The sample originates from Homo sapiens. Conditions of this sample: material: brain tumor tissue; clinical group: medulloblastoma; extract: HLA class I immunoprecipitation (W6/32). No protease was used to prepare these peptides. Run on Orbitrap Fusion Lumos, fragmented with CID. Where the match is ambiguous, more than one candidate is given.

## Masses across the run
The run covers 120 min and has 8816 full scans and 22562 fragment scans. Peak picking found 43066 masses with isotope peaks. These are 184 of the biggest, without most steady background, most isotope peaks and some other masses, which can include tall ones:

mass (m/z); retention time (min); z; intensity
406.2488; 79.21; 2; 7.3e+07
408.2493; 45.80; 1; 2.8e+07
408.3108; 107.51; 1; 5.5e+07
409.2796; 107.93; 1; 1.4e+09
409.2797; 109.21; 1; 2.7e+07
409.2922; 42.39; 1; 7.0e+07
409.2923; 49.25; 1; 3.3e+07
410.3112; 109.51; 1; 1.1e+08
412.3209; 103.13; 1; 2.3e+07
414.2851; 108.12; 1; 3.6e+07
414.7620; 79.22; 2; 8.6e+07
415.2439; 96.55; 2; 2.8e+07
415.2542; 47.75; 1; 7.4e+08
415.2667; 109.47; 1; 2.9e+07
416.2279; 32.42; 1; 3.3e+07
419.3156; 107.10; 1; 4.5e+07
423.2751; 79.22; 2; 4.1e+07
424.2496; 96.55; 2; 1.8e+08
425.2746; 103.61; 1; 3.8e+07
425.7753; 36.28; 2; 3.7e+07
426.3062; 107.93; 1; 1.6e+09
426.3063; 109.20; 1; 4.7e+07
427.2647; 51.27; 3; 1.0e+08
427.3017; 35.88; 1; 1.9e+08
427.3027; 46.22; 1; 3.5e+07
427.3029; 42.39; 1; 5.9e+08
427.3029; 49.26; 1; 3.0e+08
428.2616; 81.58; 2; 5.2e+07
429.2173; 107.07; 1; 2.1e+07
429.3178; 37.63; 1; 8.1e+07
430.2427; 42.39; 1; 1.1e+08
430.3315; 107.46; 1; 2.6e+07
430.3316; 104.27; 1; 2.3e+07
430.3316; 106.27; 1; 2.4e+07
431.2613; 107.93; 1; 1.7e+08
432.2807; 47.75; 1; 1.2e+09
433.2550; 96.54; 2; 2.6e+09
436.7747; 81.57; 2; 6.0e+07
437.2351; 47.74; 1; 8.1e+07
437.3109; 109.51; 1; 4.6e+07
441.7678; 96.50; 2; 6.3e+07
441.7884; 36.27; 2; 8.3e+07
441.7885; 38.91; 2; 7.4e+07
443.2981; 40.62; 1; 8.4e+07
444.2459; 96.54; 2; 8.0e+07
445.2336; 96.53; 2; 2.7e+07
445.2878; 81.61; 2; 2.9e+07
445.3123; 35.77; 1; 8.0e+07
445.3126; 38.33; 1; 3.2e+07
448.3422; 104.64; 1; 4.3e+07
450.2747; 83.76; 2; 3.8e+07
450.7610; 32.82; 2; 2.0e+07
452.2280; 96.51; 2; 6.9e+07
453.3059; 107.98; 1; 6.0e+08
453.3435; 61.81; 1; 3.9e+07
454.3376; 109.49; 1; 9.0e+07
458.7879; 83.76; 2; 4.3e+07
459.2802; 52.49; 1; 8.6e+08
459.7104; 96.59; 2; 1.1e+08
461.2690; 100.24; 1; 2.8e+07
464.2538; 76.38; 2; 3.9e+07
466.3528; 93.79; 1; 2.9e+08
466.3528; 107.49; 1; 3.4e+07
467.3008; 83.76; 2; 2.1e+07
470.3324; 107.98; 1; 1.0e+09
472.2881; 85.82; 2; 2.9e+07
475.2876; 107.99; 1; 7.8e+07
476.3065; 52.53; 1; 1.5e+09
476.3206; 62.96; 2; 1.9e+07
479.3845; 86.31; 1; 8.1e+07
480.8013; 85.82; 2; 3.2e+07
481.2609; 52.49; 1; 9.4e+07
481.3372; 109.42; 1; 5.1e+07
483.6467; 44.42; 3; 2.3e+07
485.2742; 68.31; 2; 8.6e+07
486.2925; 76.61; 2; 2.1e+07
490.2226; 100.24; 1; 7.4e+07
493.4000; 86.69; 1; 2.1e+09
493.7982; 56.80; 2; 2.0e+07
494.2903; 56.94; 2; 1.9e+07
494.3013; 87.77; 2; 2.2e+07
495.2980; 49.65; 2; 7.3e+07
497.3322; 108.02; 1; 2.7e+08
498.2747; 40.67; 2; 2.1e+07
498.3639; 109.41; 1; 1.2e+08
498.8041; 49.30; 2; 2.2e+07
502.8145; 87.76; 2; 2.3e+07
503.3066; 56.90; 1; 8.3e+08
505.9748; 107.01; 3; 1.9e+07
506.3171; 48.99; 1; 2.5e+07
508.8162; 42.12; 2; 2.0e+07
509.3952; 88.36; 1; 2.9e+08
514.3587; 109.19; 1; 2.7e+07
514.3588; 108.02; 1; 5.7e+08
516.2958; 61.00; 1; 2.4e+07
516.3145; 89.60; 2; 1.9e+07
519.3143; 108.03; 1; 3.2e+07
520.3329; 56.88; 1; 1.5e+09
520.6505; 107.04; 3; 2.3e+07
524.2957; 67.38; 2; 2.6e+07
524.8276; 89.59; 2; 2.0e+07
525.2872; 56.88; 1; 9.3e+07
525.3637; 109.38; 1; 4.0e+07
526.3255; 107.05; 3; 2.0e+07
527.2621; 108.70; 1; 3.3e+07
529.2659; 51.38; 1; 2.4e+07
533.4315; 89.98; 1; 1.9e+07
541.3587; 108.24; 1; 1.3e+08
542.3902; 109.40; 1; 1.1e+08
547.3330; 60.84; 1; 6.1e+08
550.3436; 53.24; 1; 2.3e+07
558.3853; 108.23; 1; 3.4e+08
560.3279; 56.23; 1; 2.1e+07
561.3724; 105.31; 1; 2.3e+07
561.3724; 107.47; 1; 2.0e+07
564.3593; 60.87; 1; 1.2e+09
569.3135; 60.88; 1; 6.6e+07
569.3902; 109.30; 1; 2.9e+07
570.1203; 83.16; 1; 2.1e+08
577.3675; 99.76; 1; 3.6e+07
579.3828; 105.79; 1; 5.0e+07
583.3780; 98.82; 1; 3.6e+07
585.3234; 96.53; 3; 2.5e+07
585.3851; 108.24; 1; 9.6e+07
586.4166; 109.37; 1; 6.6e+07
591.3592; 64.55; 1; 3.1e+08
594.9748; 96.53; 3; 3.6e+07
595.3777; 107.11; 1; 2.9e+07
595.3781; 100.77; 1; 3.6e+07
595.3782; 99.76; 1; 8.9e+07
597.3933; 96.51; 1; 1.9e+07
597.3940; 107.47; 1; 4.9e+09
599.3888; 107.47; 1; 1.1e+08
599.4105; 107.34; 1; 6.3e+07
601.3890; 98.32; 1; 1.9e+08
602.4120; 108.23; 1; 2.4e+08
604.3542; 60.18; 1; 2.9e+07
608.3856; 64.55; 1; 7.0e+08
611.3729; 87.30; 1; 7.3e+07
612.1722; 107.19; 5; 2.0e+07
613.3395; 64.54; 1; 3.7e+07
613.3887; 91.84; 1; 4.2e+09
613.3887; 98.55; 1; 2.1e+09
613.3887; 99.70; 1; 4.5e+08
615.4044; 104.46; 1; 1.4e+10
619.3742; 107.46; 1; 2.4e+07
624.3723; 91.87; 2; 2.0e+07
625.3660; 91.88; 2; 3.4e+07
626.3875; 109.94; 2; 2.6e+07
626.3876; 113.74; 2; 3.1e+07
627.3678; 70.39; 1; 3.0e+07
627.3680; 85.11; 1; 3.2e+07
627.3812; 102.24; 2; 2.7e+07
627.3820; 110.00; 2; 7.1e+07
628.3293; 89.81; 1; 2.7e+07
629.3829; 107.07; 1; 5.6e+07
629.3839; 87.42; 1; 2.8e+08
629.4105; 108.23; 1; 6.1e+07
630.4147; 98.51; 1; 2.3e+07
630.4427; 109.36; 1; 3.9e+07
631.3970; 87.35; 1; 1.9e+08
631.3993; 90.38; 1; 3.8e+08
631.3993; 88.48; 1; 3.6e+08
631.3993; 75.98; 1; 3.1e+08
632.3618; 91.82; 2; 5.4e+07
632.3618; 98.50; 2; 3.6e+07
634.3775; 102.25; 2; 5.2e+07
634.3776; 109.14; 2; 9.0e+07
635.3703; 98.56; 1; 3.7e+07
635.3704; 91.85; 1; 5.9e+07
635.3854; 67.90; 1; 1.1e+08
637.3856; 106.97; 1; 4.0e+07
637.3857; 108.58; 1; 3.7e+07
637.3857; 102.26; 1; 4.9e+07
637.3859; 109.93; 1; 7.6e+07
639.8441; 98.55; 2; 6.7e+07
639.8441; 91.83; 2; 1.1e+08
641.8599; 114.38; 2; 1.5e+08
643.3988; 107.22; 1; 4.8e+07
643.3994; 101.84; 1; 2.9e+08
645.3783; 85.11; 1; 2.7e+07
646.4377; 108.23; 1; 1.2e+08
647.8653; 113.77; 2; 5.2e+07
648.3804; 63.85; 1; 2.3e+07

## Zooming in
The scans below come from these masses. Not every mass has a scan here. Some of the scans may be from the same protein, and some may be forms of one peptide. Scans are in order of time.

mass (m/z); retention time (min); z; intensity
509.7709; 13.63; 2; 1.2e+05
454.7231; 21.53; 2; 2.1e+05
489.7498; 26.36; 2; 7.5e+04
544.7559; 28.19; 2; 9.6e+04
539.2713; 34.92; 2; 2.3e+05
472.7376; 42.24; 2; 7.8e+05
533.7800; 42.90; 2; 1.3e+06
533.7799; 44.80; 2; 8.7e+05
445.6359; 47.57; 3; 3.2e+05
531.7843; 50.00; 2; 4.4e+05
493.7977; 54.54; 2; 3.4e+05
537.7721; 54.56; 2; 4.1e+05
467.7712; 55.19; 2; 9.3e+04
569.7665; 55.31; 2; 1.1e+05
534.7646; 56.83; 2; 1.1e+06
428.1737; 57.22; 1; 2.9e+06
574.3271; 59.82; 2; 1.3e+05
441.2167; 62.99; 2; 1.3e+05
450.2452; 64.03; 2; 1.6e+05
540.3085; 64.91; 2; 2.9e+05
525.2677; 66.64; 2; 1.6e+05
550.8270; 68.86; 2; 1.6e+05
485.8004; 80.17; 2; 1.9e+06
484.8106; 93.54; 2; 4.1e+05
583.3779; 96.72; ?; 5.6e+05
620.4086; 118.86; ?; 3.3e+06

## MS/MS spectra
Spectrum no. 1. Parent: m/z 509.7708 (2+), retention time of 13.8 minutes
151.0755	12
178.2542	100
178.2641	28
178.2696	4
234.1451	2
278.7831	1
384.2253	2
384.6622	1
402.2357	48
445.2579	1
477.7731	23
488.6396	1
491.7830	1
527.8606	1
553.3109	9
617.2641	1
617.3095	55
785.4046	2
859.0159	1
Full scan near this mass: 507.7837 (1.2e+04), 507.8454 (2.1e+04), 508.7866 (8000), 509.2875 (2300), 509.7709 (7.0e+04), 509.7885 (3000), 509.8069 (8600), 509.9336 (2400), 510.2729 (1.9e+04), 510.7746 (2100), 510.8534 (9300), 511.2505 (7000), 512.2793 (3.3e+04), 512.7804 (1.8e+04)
Fragment assignments: none made
Peptide call: unassigned

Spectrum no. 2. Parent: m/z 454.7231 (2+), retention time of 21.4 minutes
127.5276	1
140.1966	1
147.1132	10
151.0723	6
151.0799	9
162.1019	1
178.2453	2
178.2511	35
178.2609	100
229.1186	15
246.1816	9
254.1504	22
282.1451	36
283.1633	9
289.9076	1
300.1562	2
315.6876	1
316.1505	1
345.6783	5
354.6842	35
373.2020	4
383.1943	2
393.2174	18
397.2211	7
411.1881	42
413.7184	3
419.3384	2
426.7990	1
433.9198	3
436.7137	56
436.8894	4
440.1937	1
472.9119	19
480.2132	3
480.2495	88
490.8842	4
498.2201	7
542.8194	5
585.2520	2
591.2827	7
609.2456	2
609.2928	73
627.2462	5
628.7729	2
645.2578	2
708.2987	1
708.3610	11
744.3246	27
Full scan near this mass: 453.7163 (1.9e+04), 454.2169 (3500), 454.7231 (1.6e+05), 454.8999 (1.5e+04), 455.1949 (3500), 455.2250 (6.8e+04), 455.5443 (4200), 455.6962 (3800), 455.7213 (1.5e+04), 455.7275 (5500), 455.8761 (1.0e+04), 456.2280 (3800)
Fragment assignments: 147.1132: y1 +K | 246.1816: y2 +V | 393.2174: y3 +M[Oxidation] | 480.2495: y4 +S | 609.2928: y5 +E | 708.3610: y6 +V | 354.6842: y6^2 | 300.1562: b3 +EAV | 591.2827: y5-H2O | 345.6783: y6-H2O^2 | 282.1451: b3-H2O | 411.1881: b4-H2O | 498.2201: b5-H2O | 645.2578: b6-H2O | 744.3246: b7-H2O | 229.1186: internal-VE | 316.1505: internal-VES
Peptide call: EAVESM[Oxidation]VK - confident, 99%

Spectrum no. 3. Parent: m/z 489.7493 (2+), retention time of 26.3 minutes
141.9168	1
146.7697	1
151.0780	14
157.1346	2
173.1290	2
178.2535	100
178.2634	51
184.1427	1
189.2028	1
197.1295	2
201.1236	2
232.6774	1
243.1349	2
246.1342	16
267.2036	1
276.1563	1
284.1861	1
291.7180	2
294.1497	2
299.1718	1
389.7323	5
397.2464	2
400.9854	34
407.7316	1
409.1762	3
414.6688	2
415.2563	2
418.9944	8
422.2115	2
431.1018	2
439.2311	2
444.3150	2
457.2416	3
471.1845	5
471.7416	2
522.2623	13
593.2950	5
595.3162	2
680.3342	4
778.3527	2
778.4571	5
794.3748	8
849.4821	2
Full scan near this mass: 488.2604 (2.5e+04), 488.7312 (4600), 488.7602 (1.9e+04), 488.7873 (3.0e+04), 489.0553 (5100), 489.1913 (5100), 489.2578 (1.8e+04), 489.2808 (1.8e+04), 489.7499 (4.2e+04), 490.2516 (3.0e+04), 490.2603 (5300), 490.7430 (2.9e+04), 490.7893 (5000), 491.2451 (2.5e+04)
Fragment assignments: 294.1497: y2 +KM[Oxidation] | 409.1762: y3 +D | 522.2623: y4 +I | 593.2950: y5 +A | 680.3342: y6 +S | 794.3748: y7 +N | 299.1718: b3 +ALN | 457.2416: b5 +SA | 439.2311: b5-H2O | 157.1346: a2
Peptide call: ALNSAIDKM[Oxidation] - fairly confident, 90%

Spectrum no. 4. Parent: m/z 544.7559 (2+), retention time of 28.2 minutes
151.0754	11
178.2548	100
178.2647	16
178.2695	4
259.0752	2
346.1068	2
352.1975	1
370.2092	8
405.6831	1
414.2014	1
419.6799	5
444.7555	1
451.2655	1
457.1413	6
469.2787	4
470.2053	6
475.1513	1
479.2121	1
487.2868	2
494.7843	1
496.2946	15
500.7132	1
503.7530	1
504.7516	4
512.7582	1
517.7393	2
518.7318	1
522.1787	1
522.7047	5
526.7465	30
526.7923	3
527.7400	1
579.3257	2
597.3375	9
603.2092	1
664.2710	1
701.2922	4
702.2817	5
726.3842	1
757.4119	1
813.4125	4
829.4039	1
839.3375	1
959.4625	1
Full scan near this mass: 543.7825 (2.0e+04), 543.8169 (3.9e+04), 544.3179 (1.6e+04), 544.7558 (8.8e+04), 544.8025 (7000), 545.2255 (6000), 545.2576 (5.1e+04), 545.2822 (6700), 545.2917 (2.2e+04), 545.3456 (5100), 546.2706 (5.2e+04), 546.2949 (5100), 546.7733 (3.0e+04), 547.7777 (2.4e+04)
Fragment assignments: 370.2092: y3 +HTL | 469.2787: y4 +V | 597.3375: y5 +Q | 726.3842: y6 +E | 813.4125: y7 +S | 479.2121: b8^2 | 352.1975: y3-H2O | 451.2655: y4-H2O | 579.3257: y5-H2O | 259.0752: b2-NH3 | 346.1068: b3-NH3 | 475.1513: b4-NH3 | 603.2092: b5-NH3 | 701.2922: b6-H2O | 702.2817: b6-NH3 | 839.3375: b7-NH3 | 419.6799: b7-H2O^2 | 470.2053: b8-H2O^2 | 512.7582: parent-CH4SO^2
Peptide call: QM[Oxidation]SEQVHTL - confident, 99%

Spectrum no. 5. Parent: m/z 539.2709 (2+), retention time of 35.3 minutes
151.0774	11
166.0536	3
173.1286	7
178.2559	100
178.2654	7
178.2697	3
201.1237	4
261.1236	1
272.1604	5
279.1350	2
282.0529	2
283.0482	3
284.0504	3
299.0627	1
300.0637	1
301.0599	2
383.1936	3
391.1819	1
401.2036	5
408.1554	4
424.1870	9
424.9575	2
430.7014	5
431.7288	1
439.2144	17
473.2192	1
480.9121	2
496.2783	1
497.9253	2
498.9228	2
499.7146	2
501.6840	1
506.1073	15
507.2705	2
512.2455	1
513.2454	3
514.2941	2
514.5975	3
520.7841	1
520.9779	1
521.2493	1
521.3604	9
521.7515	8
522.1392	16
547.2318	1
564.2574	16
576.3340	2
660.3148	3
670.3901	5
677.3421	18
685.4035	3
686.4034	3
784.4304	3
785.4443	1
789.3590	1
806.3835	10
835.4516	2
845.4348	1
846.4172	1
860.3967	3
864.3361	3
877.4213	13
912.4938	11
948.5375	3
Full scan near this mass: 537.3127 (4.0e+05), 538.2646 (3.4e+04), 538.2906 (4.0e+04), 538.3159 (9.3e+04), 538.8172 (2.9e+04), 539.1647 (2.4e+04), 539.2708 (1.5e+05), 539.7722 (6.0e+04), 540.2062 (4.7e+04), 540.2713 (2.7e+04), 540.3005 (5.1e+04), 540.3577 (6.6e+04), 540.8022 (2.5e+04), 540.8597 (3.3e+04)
Fragment assignments: 166.0536: y1 +M[Oxidation] | 408.1554: y3 +NQ | 564.2574: y4 +R | 677.3421: y5 +L | 806.3835: y6 +E | 877.4213: y7 +A | 439.2144: y7^2 | 201.1237: b2 +SL | 272.1604: b3 +A | 401.2036: b4 +E | 670.3901: b6 +LR | 784.4304: b7 +N | 912.4938: b8 +Q | 547.2318: y4-NH3 | 660.3148: y5-NH3 | 789.3590: y6-NH3 | 860.3967: y7-NH3 | 430.7014: y7-NH3^2 | 383.1936: b4-H2O | 496.2783: b5-H2O | 173.1286: a2 | 507.2705: parent-CH4SO^2
Peptide call: SLAELRNQM[Oxidation] - confident, 99%

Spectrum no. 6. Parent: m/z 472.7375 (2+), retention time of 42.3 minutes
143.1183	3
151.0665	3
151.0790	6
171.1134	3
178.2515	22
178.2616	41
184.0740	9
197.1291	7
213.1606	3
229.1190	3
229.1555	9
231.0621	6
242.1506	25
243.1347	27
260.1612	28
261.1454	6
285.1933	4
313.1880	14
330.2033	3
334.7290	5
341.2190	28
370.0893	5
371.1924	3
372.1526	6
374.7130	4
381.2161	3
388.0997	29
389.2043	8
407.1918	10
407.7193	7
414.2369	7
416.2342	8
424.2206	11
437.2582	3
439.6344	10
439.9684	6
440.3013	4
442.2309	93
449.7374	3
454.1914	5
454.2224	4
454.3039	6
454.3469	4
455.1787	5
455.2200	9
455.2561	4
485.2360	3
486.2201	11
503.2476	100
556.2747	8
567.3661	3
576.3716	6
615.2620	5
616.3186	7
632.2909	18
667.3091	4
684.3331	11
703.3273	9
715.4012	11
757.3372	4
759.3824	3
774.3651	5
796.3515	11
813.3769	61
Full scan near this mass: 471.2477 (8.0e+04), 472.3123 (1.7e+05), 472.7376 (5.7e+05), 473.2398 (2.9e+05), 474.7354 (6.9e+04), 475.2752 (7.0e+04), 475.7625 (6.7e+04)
Fragment assignments: 261.1454: y2 +EL | 389.2043: y3 +Q | 503.2476: y4 +N | 632.2909: y5 +E | 703.3273: y6 +A | 774.3651: y7 +A | 171.1134: b2 +GL | 242.1506: b3 +A | 313.1880: b4 +A | 442.2309: b5 +E | 556.2747: b6 +N | 684.3331: b7 +Q | 813.3769: b8 +E | 243.1347: y2-H2O | 371.1924: y3-H2O | 485.2360: y4-H2O | 486.2201: y4-NH3 | 615.2620: y5-NH3 | 757.3372: y7-NH3 | 424.2206: b5-H2O | 667.3091: b7-NH3 | 796.3515: b8-NH3 | 143.1183: a2 | 285.1933: a4 | 414.2369: a5 | 372.1526: internal-ENQ
Peptide call: GLAAENQEL - confident, 99%

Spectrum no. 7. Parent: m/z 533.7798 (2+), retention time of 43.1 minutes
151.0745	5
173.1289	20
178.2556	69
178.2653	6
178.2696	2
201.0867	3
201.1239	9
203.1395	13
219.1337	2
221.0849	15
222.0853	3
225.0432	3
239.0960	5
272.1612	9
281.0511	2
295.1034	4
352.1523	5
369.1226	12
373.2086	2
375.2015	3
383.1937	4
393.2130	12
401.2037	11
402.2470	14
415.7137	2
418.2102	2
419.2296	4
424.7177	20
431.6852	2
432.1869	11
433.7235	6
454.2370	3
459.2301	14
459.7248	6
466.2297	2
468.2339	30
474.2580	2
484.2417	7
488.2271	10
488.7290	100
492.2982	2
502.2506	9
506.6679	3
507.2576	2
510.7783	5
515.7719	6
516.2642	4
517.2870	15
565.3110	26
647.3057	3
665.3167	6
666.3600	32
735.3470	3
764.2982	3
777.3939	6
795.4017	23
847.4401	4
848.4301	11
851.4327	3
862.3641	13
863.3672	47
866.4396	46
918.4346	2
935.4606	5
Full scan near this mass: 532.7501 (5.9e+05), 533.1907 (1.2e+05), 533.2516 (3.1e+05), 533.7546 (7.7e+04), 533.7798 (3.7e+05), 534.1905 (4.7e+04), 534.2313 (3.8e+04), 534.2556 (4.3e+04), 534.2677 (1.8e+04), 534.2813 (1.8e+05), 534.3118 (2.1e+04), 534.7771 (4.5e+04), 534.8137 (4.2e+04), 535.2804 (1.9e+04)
Fragment assignments: 402.2470: y3 +NRL | 565.3110: y4 +Y | 666.3600: y5 +T | 795.4017: y6 +E | 866.4396: y7 +A | 433.7235: y7^2 | 201.1239: b2 +SL | 272.1612: b3 +A | 401.2037: b4 +E | 502.2506: b5 +T | 665.3167: b6 +Y | 935.4606: b8 +NR | 468.2339: b8^2 | 777.3939: y6-H2O | 848.4301: y7-H2O | 424.7177: y7-H2O^2 | 383.1937: b4-H2O | 484.2417: b5-H2O | 647.3057: b6-H2O | 918.4346: b8-NH3 | 459.2301: b8-H2O^2 | 459.7248: b8-NH3^2 | 173.1289: a2 | 373.2086: a4 | 474.2580: a5 | 201.0867: internal-AE
Peptide call: SLAETYNRL - confident, 99%

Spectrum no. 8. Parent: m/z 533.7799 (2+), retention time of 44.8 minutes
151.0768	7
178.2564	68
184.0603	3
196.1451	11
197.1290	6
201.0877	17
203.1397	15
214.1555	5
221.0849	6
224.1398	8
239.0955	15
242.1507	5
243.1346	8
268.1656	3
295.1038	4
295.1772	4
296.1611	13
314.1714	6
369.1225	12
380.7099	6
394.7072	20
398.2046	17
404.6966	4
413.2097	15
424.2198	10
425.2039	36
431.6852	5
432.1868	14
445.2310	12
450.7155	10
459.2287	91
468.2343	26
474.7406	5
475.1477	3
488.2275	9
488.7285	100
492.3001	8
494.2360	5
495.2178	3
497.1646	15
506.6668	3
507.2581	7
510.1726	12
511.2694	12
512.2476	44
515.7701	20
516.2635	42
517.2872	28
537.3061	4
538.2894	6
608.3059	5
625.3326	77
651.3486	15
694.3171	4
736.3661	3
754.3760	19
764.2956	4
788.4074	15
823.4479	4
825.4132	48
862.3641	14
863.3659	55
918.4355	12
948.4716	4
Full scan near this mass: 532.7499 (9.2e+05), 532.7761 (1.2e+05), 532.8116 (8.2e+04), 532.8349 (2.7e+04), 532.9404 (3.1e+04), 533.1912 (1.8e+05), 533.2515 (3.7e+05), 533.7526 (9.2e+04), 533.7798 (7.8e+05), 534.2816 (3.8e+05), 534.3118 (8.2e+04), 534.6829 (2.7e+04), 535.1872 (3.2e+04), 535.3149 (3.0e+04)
Fragment assignments: 398.2046: y3 +HEL | 512.2476: y4 +N | 625.3326: y5 +L | 754.3760: y6 +E | 825.4132: y7 +A | 413.2097: y7^2 | 242.1507: b2 +QI | 468.2343: b8^2 | 243.1346: y2-H2O | 494.2360: y4-H2O | 495.2178: y4-NH3 | 608.3059: y5-NH3 | 736.3661: y6-H2O | 404.6966: y7-NH3^2 | 224.1398: b2-H2O | 295.1772: b3-H2O | 296.1611: b3-NH3 | 424.2198: b4-H2O | 425.2039: b4-NH3 | 537.3061: b5-H2O | 538.2894: b5-NH3 | 651.3486: b6-H2O | 788.4074: b7-H2O | 394.7072: b7-H2O^2 | 918.4355: b8-NH3 | 459.2287: b8-H2O^2 | 214.1555: a2 | 201.0877: internal-AE | 314.1714: internal-IAE
Peptide call: QIAELNHEL - confident, 99%

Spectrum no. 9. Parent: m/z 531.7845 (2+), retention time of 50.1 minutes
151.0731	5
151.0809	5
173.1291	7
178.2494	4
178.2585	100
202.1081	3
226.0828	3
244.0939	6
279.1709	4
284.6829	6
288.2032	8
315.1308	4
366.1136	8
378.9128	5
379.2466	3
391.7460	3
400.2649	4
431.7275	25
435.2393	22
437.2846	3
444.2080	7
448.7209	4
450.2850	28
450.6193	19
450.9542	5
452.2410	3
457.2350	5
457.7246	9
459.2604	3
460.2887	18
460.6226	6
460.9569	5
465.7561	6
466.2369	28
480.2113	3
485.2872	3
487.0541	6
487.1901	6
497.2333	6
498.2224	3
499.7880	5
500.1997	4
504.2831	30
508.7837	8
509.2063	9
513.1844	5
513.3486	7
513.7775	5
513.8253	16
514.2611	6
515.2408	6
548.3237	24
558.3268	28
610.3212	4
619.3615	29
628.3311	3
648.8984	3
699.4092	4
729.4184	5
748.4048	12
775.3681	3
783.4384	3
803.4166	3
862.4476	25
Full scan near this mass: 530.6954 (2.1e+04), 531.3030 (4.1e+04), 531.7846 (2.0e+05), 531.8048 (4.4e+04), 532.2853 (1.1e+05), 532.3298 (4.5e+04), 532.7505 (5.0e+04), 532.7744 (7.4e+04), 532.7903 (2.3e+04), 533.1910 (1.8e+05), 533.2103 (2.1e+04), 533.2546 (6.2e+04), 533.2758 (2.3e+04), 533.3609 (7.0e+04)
Fragment assignments: 288.2032: y2 +RL | 435.2393: y3 +M[Oxidation] | 548.3237: y4 +I | 619.3615: y5 +A | 748.4048: y6 +E | 862.4476: y7 +N | 431.7275: y7^2 | 444.2080: b4 | 628.3311: b6 +AI | 775.3681: b7 +M[Oxidation] | 466.2369: b8^2 +R | 497.2333: b5-H2O | 498.2224: b5-NH3 | 610.3212: b6-H2O | 457.2350: b8-H2O^2 | 457.7246: b8-NH3^2 | 173.1291: a2 | 499.7880: parent-CH4SO^2 | 315.1308: internal-NEA
Peptide call: SLNEAIM[Oxidation]RL - confident, 99%

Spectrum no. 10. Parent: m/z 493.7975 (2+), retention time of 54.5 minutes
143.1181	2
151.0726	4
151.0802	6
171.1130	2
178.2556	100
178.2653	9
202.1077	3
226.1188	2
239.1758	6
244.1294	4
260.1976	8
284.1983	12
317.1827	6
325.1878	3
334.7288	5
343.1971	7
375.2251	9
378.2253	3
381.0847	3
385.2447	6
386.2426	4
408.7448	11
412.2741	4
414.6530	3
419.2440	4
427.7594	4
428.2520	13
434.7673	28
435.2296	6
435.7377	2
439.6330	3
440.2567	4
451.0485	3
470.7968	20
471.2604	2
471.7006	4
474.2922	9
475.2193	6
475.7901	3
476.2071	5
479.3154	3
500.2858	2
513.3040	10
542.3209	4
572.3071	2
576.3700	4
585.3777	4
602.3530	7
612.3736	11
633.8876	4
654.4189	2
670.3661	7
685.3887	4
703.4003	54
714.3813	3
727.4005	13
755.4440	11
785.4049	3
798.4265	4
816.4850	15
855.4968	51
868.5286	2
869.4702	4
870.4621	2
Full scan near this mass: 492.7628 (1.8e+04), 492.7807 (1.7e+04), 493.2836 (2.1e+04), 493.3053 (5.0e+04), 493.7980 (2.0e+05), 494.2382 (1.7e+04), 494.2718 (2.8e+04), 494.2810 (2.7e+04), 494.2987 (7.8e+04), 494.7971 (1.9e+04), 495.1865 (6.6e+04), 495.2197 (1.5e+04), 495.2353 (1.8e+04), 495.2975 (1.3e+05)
Fragment assignments: 260.1976: y2 +KL | 375.2251: y3 +D | 474.2922: y4 +V | 602.3530: y5 +Q | 703.4003: y6 +T | 816.4850: y7 +I | 408.7448: y7^2 | 171.1130: b2 +GL | 284.1983: b3 +I | 385.2447: b4 +T | 513.3040: b5 +Q | 612.3736: b6 +V | 727.4005: b7 +D | 855.4968: b8 +K | 428.2520: b8^2 | 685.3887: y6-H2O | 343.1971: y6-H2O^2 | 419.2440: b8-H2O^2 | 143.1181: a2 | 244.1294: internal-DK | 471.2604: internal-QVDK
Peptide call: GLITQVDKL - confident, 99%

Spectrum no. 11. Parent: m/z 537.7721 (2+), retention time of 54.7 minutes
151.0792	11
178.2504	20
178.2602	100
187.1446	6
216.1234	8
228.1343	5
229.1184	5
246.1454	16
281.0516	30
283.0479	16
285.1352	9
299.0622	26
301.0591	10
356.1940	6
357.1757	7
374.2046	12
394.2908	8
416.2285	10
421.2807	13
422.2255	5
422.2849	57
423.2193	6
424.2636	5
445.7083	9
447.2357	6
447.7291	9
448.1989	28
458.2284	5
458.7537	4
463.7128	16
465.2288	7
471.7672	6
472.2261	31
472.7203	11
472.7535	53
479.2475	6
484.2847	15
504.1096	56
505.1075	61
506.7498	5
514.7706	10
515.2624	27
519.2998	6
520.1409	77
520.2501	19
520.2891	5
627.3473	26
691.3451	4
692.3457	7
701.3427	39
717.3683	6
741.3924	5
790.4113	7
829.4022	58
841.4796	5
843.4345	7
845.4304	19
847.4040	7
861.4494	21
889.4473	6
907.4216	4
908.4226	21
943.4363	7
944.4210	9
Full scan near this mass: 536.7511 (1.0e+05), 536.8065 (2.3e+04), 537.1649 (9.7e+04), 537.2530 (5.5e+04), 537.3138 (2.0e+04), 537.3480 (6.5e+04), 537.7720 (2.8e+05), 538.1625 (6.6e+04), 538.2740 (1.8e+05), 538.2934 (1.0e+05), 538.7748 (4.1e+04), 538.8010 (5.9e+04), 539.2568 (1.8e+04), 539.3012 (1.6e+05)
Fragment assignments: 246.1454: y2 +NL | 374.2046: y3 +Q | 627.3473: y6 +PGV | 790.4113: y7 +Y | 285.1352: b2 +FH | 448.1989: b3 +Y | 701.3427: b6 +PGV | 829.4022: b7 +Q | 943.4363: b8 +N | 472.2261: b8^2 | 228.1343: y2-H2O | 229.1184: y2-NH3 | 356.1940: y3-H2O | 357.1757: y3-NH3 | 463.7128: b8-NH3^2
Peptide call: FHYPGVQNL - confident, 99%

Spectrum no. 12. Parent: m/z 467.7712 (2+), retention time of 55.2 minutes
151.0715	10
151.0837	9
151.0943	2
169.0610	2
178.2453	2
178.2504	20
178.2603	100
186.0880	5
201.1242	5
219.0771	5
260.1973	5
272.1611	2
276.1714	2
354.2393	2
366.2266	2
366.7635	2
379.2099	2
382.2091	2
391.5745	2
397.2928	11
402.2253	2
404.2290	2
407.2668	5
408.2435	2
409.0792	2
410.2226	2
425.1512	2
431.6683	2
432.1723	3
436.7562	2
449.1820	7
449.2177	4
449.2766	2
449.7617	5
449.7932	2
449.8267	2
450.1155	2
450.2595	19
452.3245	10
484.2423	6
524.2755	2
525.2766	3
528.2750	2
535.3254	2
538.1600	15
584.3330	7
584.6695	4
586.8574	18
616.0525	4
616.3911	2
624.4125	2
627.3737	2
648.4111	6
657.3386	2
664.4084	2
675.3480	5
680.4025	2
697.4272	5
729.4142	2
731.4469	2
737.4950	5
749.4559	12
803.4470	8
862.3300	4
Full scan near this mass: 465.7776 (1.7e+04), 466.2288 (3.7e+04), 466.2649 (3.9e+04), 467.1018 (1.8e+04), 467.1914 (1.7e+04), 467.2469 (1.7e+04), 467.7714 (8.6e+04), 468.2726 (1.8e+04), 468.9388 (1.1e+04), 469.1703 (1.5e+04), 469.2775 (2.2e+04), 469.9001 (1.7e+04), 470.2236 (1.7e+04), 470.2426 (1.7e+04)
Fragment assignments: 260.1973: y2 +KL | 407.2668: y3 +F | 535.3254: y4 +Q | 648.4111: y5 +L | 749.4559: y6 +T | 186.0880: b2 +GQ | 528.2750: b5 +TLQ | 675.3480: b6 +F | 803.4470: b7 +K | 402.2253: b7^2 | 731.4469: y6-H2O | 366.2266: y6-H2O^2 | 169.0610: b2-NH3 | 382.2091: b4-H2O | 657.3386: b6-H2O
Peptide call: GQTLQFKL - confident, 99%

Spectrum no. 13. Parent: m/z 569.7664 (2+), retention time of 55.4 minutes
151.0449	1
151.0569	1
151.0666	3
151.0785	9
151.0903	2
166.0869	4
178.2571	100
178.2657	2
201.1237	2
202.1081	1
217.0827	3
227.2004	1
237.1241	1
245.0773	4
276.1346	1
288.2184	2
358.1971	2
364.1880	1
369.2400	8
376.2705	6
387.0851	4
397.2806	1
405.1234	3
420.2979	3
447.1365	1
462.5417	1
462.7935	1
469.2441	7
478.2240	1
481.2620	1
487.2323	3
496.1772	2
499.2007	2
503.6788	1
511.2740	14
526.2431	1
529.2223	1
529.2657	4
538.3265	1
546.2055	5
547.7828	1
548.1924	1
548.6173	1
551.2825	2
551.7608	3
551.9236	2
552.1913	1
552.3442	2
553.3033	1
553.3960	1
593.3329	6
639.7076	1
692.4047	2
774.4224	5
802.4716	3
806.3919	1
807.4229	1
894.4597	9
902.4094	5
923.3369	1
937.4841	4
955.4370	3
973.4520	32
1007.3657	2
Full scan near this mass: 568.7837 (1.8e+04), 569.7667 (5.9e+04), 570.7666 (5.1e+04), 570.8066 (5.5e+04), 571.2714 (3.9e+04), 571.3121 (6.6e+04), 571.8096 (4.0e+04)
Fragment assignments: 166.0869: y1 +F | 237.1241: y2 +A | 593.3329: y5 +KDL | 692.4047: y6 +V | 807.4229: y7 +D | 894.4597: y8 +S | 245.0773: b2 +DE | 447.1365: b4 +SD | 546.2055: b5 +V | 902.4094: b8 +KDL | 973.4520: b9 +A | 487.2323: b9^2 | 955.4370: b9-H2O | 478.2240: b9-H2O^2 | 217.0827: a2
Peptide call: DESDVKDLAF - confident, 99%

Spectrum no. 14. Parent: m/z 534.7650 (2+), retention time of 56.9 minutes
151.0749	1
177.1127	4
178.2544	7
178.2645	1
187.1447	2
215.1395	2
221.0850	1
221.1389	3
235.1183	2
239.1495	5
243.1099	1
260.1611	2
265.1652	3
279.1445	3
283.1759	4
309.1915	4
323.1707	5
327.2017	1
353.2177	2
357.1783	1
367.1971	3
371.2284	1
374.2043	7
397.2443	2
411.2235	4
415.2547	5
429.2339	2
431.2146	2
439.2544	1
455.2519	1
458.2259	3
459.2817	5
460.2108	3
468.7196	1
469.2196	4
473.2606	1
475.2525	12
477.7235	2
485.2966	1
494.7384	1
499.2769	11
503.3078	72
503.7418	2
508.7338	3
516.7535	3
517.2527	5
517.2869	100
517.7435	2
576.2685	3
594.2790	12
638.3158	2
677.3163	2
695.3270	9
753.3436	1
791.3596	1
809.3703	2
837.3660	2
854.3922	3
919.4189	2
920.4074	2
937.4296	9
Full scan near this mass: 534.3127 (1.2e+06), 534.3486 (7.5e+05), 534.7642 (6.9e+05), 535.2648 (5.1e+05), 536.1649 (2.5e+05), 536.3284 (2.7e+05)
Fragment assignments: 260.1611: y2 +QL | 374.2043: y3 +N | 475.2525: y4 +T | 638.3158: y5 +Y | 753.3436: y6 +D | 854.3922: y7 +T | 215.1395: b2 +TL | 431.2146: b4 +TD | 594.2790: b5 +Y | 695.3270: b6 +T | 809.3703: b7 +N | 937.4296: b8 +Q | 357.1783: y3-NH3 | 458.2259: y4-NH3 | 837.3660: y7-NH3 | 576.2685: b5-H2O | 677.3163: b6-H2O | 791.3596: b7-H2O | 919.4189: b8-H2O | 920.4074: b8-NH3 | 187.1447: a2
Peptide call: TLTDYTNQL - confident, 99%

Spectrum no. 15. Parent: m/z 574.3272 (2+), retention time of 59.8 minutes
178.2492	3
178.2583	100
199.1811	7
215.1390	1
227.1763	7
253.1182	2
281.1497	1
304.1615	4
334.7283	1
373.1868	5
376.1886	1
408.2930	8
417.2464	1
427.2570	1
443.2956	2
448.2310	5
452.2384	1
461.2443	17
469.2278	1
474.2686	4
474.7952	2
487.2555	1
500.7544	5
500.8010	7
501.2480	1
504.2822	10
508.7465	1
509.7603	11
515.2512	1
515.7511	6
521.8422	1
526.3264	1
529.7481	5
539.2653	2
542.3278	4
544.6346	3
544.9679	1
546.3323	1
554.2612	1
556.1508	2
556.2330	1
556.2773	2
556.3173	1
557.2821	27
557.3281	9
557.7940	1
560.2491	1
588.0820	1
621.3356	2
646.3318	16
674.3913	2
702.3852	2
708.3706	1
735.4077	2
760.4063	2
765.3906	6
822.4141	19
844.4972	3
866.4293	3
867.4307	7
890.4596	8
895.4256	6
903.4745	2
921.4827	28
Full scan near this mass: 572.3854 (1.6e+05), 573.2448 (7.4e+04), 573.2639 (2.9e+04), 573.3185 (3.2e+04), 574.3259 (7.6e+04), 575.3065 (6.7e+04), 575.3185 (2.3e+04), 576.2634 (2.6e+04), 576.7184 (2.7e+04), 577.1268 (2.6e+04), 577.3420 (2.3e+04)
Fragment assignments: 304.1615: y2 +RE | 417.2464: y3 +L | 474.2686: y4 +G | 621.3356: y5 +F | 708.3706: y6 +S | 765.3906: y7 +G | 822.4141: y8 +G | 921.4827: y9 +V | 461.2443: y9^2 | 227.1763: b2 +LI | 674.3913: b7 | 844.4972: b9 +GL | 500.8010: b10^2 +R | 903.4745: y9-H2O | 452.2384: y9-H2O^2 | 199.1811: a2
Peptide call: LIVGGSFGLRE - confident, 99%
Likely interfering peptide: RQYPTPFQL (2+, m/z 575.31): 448.2310: b3 | 504.2822: y4 | 646.3318: b5 | 702.3852: y6 | 890.4596: b7

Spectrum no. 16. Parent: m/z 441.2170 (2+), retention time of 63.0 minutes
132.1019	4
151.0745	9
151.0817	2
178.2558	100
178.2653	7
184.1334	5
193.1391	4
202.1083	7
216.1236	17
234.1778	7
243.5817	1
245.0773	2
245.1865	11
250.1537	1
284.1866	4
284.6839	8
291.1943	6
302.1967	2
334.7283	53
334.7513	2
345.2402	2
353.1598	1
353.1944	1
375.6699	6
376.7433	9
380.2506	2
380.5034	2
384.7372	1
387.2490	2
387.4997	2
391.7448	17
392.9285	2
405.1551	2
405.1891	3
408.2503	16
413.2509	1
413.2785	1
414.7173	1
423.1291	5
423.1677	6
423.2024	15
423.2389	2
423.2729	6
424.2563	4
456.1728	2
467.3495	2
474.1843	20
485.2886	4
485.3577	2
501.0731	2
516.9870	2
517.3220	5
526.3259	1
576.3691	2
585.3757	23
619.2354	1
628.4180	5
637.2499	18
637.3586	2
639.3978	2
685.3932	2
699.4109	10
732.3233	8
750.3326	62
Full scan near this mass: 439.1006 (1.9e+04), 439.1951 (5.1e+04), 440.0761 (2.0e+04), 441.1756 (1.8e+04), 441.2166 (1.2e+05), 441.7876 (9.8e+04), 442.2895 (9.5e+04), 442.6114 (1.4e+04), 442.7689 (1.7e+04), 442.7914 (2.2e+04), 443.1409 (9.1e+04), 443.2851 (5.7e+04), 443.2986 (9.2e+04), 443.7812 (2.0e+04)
Fragment assignments: 132.1019: y1 +I | 245.1865: y2 +L | 408.2503: y3 +Y | 637.3586: y6 +TGA | 245.0773: b2 +DE | 474.1843: b5 +TGA | 637.2499: b6 +Y | 750.3326: b7 +L | 456.1728: b5-H2O | 619.2354: b6-H2O | 732.3233: b7-H2O
Peptide call: DETGAYLI - fairly confident, 95%

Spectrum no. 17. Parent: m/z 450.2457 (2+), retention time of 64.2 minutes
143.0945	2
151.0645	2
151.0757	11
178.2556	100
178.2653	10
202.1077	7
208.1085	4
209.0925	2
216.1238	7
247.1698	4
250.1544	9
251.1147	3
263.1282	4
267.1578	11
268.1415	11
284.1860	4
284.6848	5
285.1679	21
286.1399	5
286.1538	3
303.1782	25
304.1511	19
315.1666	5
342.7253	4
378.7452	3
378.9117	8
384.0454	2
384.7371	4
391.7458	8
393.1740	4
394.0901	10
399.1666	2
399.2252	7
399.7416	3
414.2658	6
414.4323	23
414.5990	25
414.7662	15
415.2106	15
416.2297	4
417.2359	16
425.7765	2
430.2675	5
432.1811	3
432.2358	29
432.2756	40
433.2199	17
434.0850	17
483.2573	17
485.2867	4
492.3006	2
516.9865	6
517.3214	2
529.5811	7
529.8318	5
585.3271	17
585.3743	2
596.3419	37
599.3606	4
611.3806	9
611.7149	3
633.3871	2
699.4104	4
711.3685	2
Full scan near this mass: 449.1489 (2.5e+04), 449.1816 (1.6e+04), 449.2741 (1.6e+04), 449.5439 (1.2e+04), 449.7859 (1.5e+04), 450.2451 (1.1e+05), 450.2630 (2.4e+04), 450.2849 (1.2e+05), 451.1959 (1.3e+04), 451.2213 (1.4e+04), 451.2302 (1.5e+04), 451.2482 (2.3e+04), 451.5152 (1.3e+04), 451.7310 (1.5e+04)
Fragment assignments: 304.1511: y3 +DGL | 417.2359: y4 +L | 585.3271: y6 +PA | 315.1666: b3 +SLN | 483.2573: b5 +PA | 596.3419: b6 +L | 711.3685: b7 +D | 286.1399: y3-H2O | 399.2252: y4-H2O
Peptide call: SLNPALDGL - leaning, 70% / SINPAIDIG - doubtful, 5%
More than one sequence is compatible with the scan.

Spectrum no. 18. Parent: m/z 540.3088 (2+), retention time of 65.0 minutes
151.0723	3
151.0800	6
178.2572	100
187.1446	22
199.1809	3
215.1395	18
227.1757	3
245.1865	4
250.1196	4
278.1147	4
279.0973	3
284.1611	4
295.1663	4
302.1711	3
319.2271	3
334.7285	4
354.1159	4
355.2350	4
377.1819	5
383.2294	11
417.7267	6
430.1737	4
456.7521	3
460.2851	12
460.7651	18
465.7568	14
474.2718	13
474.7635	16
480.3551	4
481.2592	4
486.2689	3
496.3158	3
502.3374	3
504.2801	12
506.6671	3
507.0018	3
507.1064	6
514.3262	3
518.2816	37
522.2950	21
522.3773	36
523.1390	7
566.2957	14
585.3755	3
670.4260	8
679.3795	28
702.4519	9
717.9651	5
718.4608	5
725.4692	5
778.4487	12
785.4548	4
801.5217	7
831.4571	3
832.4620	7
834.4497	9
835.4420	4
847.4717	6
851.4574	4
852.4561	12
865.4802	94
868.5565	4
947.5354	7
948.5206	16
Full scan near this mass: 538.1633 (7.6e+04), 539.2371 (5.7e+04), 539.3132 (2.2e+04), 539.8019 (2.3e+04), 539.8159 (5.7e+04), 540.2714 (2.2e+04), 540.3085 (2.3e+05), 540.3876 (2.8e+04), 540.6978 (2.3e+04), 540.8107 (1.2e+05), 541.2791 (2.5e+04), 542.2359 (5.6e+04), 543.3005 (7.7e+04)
Fragment assignments: 295.1663: y2 +YL | 566.2957: y4 +RD | 679.3795: y5 +I | 778.4487: y6 +V | 865.4802: y7 +S | 215.1395: b2 +TL | 302.1711: b3 +S | 514.3262: b5 +VI | 670.4260: b6 +R | 785.4548: b7 +D | 948.5206: b8 +Y | 474.7635: b8^2 | 847.4717: y7-H2O | 284.1611: b3-H2O | 383.2294: b4-H2O | 496.3158: b5-H2O | 465.7568: b8-H2O^2 | 187.1446: a2
Peptide call: TLSVIRDYL - confident, 99%

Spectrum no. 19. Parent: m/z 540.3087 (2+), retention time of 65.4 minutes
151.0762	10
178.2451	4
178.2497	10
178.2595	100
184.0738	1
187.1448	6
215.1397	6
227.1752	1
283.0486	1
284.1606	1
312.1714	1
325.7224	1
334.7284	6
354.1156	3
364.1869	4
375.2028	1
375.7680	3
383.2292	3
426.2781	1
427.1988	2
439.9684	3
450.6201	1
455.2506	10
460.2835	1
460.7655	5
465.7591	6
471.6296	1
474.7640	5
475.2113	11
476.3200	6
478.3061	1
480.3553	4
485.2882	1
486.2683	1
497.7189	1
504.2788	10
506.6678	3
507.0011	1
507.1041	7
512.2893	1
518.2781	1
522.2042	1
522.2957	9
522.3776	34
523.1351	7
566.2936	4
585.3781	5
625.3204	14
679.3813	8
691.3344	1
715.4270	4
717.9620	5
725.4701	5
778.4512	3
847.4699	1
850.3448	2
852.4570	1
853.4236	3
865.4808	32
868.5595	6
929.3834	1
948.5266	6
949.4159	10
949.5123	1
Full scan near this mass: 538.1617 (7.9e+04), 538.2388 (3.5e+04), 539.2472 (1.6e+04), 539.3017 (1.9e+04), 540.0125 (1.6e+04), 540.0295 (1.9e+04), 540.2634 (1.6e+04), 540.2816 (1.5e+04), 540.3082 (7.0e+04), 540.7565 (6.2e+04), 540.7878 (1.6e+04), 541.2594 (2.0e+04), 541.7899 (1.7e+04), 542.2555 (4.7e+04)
The same precursor as scan 18 and at about the same time. Recurring here: scan 18's b2, b8, b8^2, y4, y5, y6 and y7.
Fragment assignments: 566.2936: y4 | 679.3813: y5 +I | 778.4512: y6 +V | 865.4808: y7 +S | 215.1397: b2 +TL | 948.5266: b8 | 474.7640: b8^2 | 847.4699: y7-H2O | 284.1606: b3-H2O | 383.2292: b4-H2O | 465.7591: b8-H2O^2 | 187.1448: a2
Peptide call: TLSVIRDYL - confident, 99%

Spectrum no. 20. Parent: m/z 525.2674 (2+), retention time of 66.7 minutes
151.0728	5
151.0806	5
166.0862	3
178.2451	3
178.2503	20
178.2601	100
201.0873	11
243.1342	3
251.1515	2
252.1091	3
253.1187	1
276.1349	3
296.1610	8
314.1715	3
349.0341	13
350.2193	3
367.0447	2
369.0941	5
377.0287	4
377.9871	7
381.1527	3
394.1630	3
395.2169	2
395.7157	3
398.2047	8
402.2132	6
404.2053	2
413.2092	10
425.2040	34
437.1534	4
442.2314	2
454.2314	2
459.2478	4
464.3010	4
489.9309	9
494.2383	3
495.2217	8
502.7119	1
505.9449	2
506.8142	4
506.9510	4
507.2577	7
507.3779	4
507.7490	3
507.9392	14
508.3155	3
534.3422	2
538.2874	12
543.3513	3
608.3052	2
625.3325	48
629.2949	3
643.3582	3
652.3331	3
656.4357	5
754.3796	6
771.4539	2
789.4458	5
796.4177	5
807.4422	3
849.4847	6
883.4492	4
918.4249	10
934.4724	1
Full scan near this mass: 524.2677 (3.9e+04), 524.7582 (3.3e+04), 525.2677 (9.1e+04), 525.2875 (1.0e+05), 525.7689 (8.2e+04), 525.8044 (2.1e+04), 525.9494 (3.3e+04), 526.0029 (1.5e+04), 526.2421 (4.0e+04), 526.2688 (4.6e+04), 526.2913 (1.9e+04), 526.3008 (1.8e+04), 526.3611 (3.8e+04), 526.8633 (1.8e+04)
Relative to scan 8, this peptide measures about 17.03 Da lighter. The peaks in common include that scan's y3, y5, y6 and y7^2.
Fragment assignments: 398.2047: y3 +HEL | 625.3325: y5 +LN | 754.3796: y6 +E | 413.2092: y7^2 +A | 296.1610: b3 +[Gln->pyro-Glu]-QIA | 425.2040: b4 +E | 538.2874: b5 +L | 652.3331: b6 +N | 918.4249: b8 +HE | 243.1342: y2-H2O | 494.2383: y4-H2O | 495.2217: y4-NH3 | 608.3052: y5-NH3 | 404.2053: y7-H2O^2 | 314.1715: internal-IAE | 381.1527: internal-NHE
Peptide call: [Gln->pyro-Glu]-QIAELNHEL - confident, 99%

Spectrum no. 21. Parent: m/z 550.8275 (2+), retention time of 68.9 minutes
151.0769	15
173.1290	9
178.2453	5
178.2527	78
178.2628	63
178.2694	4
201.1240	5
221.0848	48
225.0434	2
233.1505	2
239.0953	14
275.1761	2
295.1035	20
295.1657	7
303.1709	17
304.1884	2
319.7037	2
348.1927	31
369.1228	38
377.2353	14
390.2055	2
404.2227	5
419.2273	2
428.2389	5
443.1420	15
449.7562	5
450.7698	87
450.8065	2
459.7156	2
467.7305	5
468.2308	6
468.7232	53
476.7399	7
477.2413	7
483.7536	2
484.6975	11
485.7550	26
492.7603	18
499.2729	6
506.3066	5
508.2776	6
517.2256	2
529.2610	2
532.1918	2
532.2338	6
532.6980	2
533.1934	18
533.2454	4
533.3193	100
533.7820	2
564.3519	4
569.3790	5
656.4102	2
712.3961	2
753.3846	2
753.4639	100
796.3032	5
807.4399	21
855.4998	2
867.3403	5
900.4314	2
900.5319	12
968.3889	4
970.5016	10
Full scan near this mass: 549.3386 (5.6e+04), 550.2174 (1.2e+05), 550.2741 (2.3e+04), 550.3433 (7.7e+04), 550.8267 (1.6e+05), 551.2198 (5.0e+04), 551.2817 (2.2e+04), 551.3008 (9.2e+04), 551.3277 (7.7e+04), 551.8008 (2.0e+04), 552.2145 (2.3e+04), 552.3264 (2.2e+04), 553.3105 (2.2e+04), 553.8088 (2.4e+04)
Fragment assignments: 569.3790: y5 | 656.4102: y6 +S | 753.4639: y7 +P | 377.2353: y7^2 | 900.5319: y8 +F | 450.7698: y8^2 | 201.1240: b2 +SL | 348.1927: b3 +F | 855.4998: b8 | 506.3066: b9^2 +R | 319.7037: y6-H2O^2 | 173.1290: a2
Peptide call: SLFPSPILRA - confident, 99%

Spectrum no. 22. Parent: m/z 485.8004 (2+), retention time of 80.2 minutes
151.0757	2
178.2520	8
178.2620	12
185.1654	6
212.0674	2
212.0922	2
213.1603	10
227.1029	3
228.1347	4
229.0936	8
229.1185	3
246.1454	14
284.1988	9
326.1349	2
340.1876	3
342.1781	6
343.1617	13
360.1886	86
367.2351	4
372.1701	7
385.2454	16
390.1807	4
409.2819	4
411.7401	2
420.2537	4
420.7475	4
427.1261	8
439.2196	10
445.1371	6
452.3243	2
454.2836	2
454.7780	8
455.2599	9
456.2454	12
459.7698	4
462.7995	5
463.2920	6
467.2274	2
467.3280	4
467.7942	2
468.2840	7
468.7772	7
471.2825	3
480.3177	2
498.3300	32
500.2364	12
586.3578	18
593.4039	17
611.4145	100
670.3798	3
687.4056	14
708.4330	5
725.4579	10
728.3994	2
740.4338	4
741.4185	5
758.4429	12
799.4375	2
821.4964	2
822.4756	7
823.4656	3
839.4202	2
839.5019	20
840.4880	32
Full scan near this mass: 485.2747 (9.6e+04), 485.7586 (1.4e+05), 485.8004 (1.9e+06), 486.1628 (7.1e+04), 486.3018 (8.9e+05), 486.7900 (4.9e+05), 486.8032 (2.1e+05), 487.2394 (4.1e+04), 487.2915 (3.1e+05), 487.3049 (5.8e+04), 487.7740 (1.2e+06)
Fragment assignments: 246.1454: y2 +NL | 360.1886: y3 +N | 586.3578: y5 +LL | 687.4056: y6 +T | 758.4429: y7 +A | 213.1603: b2 +VL | 284.1988: b3 +A | 385.2454: b4 +T | 498.3300: b5 +L | 611.4145: b6 +L | 725.4579: b7 +N | 839.5019: b8 +N | 228.1347: y2-H2O | 229.1185: y2-NH3 | 342.1781: y3-H2O | 343.1617: y3-NH3 | 455.2599: y4-H2O | 456.2454: y4-NH3 | 670.3798: y6-NH3 | 740.4338: y7-H2O | 741.4185: y7-NH3 | 367.2351: b4-H2O | 480.3177: b5-H2O | 593.4039: b6-H2O | 708.4330: b7-NH3 | 821.4964: b8-H2O | 822.4756: b8-NH3 | 185.1654: a2 | 229.0936: internal-NN
Peptide call: VLATLLNNL - confident, 99%

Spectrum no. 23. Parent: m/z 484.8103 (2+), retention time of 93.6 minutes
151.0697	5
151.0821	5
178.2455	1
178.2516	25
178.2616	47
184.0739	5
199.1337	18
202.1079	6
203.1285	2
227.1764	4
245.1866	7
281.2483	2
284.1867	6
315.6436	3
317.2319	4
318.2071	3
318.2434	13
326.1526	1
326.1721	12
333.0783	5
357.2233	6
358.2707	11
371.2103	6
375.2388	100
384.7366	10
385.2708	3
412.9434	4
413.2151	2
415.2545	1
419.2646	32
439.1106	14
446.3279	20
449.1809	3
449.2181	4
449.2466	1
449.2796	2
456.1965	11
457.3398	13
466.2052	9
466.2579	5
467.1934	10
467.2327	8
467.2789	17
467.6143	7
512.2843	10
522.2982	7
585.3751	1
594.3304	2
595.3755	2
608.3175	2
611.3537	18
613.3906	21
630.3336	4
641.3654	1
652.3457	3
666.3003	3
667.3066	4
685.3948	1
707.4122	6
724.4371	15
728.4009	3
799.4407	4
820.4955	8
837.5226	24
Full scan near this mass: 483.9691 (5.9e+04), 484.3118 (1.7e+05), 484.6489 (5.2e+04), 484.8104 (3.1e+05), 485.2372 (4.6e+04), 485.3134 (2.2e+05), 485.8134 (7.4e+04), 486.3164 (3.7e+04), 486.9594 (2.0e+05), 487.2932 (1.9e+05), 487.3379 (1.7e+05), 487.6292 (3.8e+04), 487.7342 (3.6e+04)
Fragment assignments: 245.1866: y2 +LL | 358.2707: y3 +L | 457.3398: y4 +V | 413.2151: b4 | 512.2843: b5 +V | 611.3537: b6 +V | 724.4371: b7 +L | 837.5226: b8 +L | 227.1764: y2-H2O | 594.3304: b6-NH3 | 707.4122: b7-NH3 | 820.4955: b8-NH3
Peptide call: NLANVVLLL - fairly confident, 95% / ANNIVVILL - doubtful, 5%
More than one sequence is compatible with the scan.

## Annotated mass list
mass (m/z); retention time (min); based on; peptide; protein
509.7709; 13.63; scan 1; unknown; -
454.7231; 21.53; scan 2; EAVESM[Oxidation]VK; FAM136A
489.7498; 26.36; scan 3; ALNSAIDKM[Oxidation]; CTNNA1
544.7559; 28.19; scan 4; QM[Oxidation]SEQVHTL; GOLGA2
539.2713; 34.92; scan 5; SLAELRNQM[Oxidation]; GOLGA2
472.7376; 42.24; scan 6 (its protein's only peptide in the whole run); GLAAENQEL; CREBZF (rests on one peptide)
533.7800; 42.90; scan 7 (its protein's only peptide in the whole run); SLAETYNRL; TBX18 (rests on one peptide)
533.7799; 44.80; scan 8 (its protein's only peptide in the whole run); QIAELNHEL; EVI5 (rests on one peptide)
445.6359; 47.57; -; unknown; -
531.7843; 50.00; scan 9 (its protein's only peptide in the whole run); SLNEAIM[Oxidation]RL; SLC1A3 (or a close relative) (rests on one peptide)
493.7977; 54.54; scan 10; GLITQVDKL; ZW10
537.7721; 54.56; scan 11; FHYPGVQNL; WDR47
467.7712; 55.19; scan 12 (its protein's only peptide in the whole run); GQTLQFKL; NHLRC2 (rests on one peptide)
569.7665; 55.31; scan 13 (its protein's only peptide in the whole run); DESDVKDLAF; ELP4 (rests on one peptide)
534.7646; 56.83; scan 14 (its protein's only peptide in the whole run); TLTDYTNQL; APPL2 (rests on one peptide)
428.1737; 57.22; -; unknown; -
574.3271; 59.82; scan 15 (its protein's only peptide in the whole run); LIVGGSFGLRE; COX16 (rests on one peptide)
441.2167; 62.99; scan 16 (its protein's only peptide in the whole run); DETGAYLI; KCTD2 (or a close relative) (rests on one peptide)
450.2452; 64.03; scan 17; SLNPALDGL (uncertain); WDR47, if the peptide is right
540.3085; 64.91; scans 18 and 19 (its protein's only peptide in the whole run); TLSVIRDYL; VPS11 (rests on one peptide)
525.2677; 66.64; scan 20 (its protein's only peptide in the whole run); [Gln->pyro-Glu]-QIAELNHEL; EVI5 (rests on one peptide)
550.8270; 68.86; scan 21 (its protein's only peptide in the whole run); SLFPSPILRA; ATP10D (rests on one peptide)
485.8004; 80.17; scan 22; VLATLLNNL; SF3B1
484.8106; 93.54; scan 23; NLANVVLLL; DHX38
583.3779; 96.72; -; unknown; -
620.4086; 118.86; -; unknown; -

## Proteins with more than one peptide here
- Scans 4 and 5: 2 peptides of Golgin subfamily A member 2 (GOLGA2, Q08379). These scans cover residues 413-421 and 438-446 of its 1002 residues.